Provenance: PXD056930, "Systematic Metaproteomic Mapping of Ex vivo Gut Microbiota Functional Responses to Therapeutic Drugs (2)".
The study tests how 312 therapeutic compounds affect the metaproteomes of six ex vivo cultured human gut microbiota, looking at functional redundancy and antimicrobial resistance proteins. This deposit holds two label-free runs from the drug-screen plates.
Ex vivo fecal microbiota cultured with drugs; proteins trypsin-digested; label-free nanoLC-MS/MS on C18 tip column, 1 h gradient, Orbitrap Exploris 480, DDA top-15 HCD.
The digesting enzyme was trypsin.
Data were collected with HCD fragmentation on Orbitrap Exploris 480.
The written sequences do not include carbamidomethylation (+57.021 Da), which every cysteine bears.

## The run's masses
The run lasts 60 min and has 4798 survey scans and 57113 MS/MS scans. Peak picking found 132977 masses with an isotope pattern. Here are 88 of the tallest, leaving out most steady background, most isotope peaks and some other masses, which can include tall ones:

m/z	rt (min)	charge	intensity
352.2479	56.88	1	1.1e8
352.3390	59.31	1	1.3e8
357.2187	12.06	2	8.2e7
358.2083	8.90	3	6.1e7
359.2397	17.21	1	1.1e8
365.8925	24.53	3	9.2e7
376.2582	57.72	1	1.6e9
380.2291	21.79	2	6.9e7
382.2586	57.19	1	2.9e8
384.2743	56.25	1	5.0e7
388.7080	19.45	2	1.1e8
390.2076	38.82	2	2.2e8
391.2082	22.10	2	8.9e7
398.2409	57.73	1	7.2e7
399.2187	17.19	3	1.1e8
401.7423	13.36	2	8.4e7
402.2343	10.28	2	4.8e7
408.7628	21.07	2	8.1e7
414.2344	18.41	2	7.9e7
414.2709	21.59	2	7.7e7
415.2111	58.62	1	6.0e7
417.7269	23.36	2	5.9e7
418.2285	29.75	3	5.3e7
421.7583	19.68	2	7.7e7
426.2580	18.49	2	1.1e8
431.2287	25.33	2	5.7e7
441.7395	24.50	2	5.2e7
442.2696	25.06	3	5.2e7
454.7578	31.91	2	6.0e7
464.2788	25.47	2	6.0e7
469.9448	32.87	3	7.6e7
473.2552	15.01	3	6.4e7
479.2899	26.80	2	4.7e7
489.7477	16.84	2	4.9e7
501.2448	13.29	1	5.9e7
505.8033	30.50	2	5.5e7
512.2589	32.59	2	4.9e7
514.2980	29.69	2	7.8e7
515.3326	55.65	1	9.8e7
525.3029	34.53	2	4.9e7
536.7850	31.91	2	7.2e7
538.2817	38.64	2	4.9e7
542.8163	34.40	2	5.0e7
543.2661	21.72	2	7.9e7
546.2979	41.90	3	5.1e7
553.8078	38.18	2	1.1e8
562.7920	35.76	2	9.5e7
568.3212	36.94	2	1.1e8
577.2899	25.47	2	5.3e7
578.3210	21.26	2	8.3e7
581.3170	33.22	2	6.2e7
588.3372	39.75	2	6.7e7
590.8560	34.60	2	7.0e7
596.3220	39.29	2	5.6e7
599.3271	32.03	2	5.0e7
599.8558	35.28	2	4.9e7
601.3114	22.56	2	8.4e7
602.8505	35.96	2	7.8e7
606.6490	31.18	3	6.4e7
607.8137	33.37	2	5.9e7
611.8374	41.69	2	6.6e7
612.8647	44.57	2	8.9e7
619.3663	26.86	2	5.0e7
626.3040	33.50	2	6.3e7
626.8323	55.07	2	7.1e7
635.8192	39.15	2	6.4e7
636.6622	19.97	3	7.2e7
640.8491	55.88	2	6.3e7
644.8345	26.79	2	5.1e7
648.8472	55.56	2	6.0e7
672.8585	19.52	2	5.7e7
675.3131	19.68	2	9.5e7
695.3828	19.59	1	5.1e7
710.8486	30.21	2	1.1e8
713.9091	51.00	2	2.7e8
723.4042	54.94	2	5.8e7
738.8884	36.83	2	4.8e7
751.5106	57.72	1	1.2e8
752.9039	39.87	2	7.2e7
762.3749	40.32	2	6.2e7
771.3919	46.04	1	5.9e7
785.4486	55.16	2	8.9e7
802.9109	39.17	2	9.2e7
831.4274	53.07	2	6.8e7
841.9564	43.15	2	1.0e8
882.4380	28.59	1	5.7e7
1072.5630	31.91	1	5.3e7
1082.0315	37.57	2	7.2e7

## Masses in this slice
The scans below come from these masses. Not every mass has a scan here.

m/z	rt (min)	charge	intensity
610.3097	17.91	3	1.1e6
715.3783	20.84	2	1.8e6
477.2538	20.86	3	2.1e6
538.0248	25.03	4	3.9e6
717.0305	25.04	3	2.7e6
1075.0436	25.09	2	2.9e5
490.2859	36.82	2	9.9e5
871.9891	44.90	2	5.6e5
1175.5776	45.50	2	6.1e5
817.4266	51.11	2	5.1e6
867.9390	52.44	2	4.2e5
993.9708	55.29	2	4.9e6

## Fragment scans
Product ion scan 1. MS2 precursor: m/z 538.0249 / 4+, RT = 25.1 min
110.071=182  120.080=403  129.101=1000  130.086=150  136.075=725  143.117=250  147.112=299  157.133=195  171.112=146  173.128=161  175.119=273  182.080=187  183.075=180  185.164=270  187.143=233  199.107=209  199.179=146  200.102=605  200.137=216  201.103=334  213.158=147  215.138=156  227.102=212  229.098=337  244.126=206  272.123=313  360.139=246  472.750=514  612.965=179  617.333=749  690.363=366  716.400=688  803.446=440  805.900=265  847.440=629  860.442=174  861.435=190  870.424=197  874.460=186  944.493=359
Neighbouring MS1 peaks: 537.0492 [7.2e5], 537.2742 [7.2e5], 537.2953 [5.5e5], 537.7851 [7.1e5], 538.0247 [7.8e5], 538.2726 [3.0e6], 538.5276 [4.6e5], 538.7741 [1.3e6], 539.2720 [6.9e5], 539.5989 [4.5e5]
Peaks accounted for: {"175.119": "y1", "805.900": "y13 2+", "870.424": "y14 2+", "612.965": "y15 3+", "200.102": "b2", "183.075": "b2-NH3", "120.080": "immonium F"}
Matches:
1) AQIPETTSEFDKEKLQER - 0.90

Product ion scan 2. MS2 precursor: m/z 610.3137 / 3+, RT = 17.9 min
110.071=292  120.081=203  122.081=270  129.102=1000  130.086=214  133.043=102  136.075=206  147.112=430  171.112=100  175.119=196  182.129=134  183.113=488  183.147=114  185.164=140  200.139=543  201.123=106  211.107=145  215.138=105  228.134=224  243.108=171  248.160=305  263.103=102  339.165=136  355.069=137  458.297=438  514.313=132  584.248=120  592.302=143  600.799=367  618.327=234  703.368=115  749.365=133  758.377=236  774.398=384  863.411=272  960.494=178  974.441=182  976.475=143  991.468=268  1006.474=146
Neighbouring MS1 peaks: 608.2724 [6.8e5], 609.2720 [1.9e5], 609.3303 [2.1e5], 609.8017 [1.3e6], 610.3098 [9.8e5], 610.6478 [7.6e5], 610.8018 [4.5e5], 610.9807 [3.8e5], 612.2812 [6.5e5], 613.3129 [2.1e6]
Peaks accounted for: {"147.112": "y1", "703.368": "y6", "774.398": "y7", "960.494": "y9", "129.102": "y1-H2O", "130.086": "y1-NH3"}
Matches:
1) VKEGEPTQSVADQEAIK - 0.90

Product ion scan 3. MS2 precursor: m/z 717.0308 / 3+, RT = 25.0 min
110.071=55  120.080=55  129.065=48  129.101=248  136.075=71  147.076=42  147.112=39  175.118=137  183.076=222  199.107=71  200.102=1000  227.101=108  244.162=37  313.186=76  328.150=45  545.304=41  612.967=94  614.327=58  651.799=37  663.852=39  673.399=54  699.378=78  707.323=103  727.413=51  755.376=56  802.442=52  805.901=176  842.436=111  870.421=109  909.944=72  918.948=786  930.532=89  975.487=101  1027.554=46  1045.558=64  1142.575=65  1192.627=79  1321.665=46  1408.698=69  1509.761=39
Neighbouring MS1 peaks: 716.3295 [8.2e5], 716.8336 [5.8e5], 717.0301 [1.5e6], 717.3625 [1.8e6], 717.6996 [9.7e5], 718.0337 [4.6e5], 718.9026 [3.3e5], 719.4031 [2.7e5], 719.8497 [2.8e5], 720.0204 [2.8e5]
Same neutral mass as scan 1, in a different charge state and at about the same time. Shared peaks include that scan's b2, y1, y13 2+, y14 2+ and y15 3+.
Peaks accounted for: {"175.118": "y1", "545.304": "y4", "673.399": "y5", "802.442": "y6", "930.532": "y7", "1045.558": "y8", "1192.627": "y9", "1321.665": "y10", "1408.698": "y11", "1509.761": "y12", "755.376": "y12 2+", "805.901": "y13 2+", "870.421": "y14 2+", "918.948": "y15 2+", "612.967": "y15 3+", "975.487": "y16 2+", "200.102": "b2", "313.186": "b3", "1027.554": "y8-H2O", "909.944": "y15-H2O 2+", "183.076": "b2-NH3", "199.107": "int(PE-CO)", "227.101": "int(PE)", "328.150": "int(PET)", "120.080": "immonium F"}
Matches:
1) AQIPETTSEFDKEKLQER - 0.99

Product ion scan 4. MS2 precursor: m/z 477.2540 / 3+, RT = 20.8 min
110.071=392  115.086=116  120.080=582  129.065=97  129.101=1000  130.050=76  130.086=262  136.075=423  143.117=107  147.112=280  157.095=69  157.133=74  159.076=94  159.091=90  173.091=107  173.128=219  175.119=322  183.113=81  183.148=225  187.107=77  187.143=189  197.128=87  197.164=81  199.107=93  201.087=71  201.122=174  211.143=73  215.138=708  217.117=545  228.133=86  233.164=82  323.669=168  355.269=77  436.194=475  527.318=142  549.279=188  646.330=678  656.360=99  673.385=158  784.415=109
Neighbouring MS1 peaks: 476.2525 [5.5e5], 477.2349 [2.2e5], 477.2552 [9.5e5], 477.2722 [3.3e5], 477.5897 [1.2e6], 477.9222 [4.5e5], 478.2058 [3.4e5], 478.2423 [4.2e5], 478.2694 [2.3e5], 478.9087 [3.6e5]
Peaks accounted for: {"175.119": "y1", "436.194": "y3", "549.279": "y4", "646.330": "y5", "323.669": "y5 2+", "355.269": "b3", "527.318": "b5", "656.360": "b6", "784.415": "b7"}
Matches:
1) KILGDEQPITCR - 0.99

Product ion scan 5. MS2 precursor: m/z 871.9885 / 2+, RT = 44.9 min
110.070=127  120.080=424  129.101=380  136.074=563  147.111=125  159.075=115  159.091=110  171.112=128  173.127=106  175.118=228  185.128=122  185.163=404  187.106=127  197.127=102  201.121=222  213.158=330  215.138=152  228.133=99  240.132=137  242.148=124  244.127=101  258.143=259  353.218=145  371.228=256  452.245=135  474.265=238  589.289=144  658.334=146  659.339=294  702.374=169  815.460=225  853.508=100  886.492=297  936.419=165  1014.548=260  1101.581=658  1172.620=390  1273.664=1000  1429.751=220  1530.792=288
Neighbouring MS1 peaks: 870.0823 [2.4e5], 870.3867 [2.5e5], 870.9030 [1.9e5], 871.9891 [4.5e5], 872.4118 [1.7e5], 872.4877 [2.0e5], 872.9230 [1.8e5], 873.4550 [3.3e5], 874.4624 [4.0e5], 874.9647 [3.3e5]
Peaks accounted for: {"175.118": "y1", "474.265": "y4", "589.289": "y5", "702.374": "y6", "815.460": "y7", "886.492": "y8", "1014.548": "y9", "1101.581": "y10", "1172.620": "y11", "1273.664": "y12", "1429.751": "y14", "1530.792": "y15", "213.158": "b2", "371.228": "b4", "353.218": "b4-H2O", "185.163": "a2", "159.075": "int(TG)", "171.112": "int(AV)", "173.127": "int(VT-CO)", "185.128": "int(AL)", "201.121": "int(VT)", "240.132": "int(VTG-H2O)", "258.143": "int(VTG)"}
Matches:
1) IVTGVTASQALLDEAVR - 0.99

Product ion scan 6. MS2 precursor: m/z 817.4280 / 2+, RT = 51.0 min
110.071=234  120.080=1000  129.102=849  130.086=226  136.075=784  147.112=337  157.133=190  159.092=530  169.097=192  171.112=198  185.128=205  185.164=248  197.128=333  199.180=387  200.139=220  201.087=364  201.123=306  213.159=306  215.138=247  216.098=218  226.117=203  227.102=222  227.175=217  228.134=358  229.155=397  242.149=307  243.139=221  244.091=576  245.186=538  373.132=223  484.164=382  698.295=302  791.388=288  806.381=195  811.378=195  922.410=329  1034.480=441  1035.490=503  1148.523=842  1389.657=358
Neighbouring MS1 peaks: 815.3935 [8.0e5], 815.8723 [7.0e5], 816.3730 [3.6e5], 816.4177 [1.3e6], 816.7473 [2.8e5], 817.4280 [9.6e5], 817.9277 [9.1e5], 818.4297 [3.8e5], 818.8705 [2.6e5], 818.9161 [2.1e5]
Peaks accounted for: {"245.186": "y2", "791.388": "b7", "1034.480": "b10", "1148.523": "b11", "1389.657": "b14", "227.175": "y2-H2O", "242.149": "int(IGA)", "244.091": "int(AGD)", "373.132": "int(EAGD)", "120.080": "immonium F", "1035.490": "b10 M+1"}
Matches:
1) KSLDFAEAGDNIGALL - 0.85
2) something unlisted - 0.15

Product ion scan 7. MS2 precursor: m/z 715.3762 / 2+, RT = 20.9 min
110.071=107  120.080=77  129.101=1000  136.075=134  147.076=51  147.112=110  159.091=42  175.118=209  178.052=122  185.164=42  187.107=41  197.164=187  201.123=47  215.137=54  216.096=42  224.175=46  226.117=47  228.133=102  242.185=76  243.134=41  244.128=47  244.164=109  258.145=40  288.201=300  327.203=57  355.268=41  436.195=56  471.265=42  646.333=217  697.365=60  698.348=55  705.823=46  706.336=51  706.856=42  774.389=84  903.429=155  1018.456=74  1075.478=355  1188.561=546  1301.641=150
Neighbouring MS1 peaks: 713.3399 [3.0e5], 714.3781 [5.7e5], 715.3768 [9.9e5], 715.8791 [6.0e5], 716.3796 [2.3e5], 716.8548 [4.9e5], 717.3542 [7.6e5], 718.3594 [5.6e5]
Same neutral mass as scan 4, at another charge and at about the same time. Shared peaks include scan 4's b3, y1, y3 and y5.
Peaks accounted for: {"175.118": "y1", "436.195": "y3", "646.333": "y5", "774.389": "y6", "903.429": "y7", "1018.456": "y8", "1075.478": "y9", "1188.561": "y10", "1301.641": "y11", "242.185": "b2", "355.268": "b3", "224.175": "b2-H2O", "706.856": "parent-NH3 2+", "215.137": "int(IT)", "226.117": "int(QP)"}
Matches:
1) KILGDEQPITCR - 0.99

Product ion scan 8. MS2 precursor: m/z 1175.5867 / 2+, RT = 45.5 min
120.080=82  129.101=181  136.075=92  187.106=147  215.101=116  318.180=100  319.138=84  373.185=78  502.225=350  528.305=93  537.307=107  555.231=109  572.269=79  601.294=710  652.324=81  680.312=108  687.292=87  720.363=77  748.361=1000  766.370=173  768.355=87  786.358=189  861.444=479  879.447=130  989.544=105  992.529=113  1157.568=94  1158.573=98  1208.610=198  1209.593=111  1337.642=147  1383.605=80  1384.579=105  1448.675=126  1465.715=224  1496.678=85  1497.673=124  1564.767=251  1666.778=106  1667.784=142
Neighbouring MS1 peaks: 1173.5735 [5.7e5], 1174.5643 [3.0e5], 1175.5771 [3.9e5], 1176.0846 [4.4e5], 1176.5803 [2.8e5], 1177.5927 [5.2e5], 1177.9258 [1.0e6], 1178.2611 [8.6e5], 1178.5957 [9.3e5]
Peaks accounted for: {"537.307": "y4", "652.324": "y5", "766.370": "y6", "879.447": "y7", "992.529": "y8", "1208.610": "y10", "1337.642": "y11", "1465.715": "y12", "1564.767": "y13", "215.101": "b2", "687.292": "b7", "786.358": "b8", "129.101": "y1-H2O", "748.361": "y6-H2O", "861.444": "y7-H2O", "1448.675": "y12-NH3", "555.231": "b6-H2O", "768.355": "b8-H2O", "187.106": "a2", "136.075": "immonium Y"}
Matches:
1) DVAGTENVVQESELLNDYNIK - 0.90

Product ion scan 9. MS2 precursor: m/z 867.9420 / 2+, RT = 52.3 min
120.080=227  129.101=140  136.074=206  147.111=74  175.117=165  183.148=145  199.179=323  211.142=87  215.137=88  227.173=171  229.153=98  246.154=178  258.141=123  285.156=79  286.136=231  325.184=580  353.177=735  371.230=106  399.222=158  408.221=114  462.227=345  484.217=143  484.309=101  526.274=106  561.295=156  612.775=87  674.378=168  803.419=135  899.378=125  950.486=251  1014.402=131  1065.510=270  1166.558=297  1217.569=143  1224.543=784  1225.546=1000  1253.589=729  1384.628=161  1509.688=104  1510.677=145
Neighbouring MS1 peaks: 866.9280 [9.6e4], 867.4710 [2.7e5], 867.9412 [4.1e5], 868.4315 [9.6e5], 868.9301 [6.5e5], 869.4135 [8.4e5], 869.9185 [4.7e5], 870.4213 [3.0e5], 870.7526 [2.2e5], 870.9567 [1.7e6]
Peaks accounted for: {"175.117": "y1", "526.274": "y4", "899.378": "y7", "1014.402": "y8", "1224.543": "y10", "612.775": "y10 2+", "227.173": "b2", "199.179": "a2", "120.080": "immonium F", "1225.546": "y10 M+1"}
Matches:
1) LLNGIPIDEEDFFGR - 0.90

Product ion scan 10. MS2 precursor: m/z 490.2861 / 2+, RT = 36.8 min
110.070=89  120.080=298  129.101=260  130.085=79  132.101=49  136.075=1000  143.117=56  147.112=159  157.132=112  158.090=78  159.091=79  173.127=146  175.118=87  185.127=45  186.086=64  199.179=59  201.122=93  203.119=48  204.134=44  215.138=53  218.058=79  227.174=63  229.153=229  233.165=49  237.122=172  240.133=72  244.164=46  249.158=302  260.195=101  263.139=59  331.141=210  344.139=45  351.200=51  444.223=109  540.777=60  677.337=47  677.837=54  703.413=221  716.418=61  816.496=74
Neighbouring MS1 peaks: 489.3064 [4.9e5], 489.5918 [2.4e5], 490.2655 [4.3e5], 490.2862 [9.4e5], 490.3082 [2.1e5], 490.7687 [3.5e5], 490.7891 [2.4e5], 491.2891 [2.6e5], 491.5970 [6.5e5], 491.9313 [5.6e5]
Peaks accounted for: {"147.112": "y1", "260.195": "y2", "703.413": "y6", "816.496": "y7", "129.101": "y1-H2O", "130.085": "y1-NH3", "249.158": "a2", "331.141": "int(LGC)", "136.075": "immonium Y"}
Matches:
1) YLGCLIIK - 0.98

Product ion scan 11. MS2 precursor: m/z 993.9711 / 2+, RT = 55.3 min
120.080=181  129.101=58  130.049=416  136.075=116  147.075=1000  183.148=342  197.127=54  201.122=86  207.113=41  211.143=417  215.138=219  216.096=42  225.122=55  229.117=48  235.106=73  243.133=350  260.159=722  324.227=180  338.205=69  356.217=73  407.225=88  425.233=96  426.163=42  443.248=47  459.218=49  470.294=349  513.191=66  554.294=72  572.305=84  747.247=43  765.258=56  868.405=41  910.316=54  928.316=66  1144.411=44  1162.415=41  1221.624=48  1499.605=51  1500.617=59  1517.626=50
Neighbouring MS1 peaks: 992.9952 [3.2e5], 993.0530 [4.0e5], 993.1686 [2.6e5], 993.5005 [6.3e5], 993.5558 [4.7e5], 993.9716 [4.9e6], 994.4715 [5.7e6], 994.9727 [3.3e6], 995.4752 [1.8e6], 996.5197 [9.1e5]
Peaks accounted for: {"147.075": "y1", "260.159": "y2", "470.294": "y4", "243.133": "b2", "356.217": "b3", "443.248": "b4", "868.405": "b7", "1517.626": "b13", "130.049": "y1-NH3", "225.122": "b2-H2O", "338.205": "b3-H2O", "425.233": "b4-H2O", "572.305": "b5-H2O", "1500.617": "b13-NH3", "215.138": "a2", "183.148": "int(PI-CO)", "201.122": "int(LS)", "207.113": "int(SF-CO)", "211.143": "int(PI)", "216.096": "int(NT)", "235.106": "int(SF)", "324.227": "int(PII)", "426.163": "int(FYD)", "120.080": "immonium F", "136.075": "immonium Y"}
Matches:
1) ELLSFYDFDGDNTPIIQ - 0.90

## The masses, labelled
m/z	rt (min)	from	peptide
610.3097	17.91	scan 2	VKEGEPTQSVADQEAIK
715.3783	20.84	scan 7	KILGDEQPITCR
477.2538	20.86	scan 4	KILGDEQPITCR
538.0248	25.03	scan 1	AQIPETTSEFDKEKLQER
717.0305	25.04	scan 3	AQIPETTSEFDKEKLQER
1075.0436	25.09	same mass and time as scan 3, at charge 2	AQIPETTSEFDKEKLQER
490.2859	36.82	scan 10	YLGCLIIK
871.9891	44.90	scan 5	IVTGVTASQALLDEAVR
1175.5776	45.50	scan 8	DVAGTENVVQESELLNDYNIK
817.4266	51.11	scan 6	KSLDFAEAGDNIGALL
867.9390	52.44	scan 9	LLNGIPIDEEDFFGR
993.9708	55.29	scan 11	ELLSFYDFDGDNTPIIQ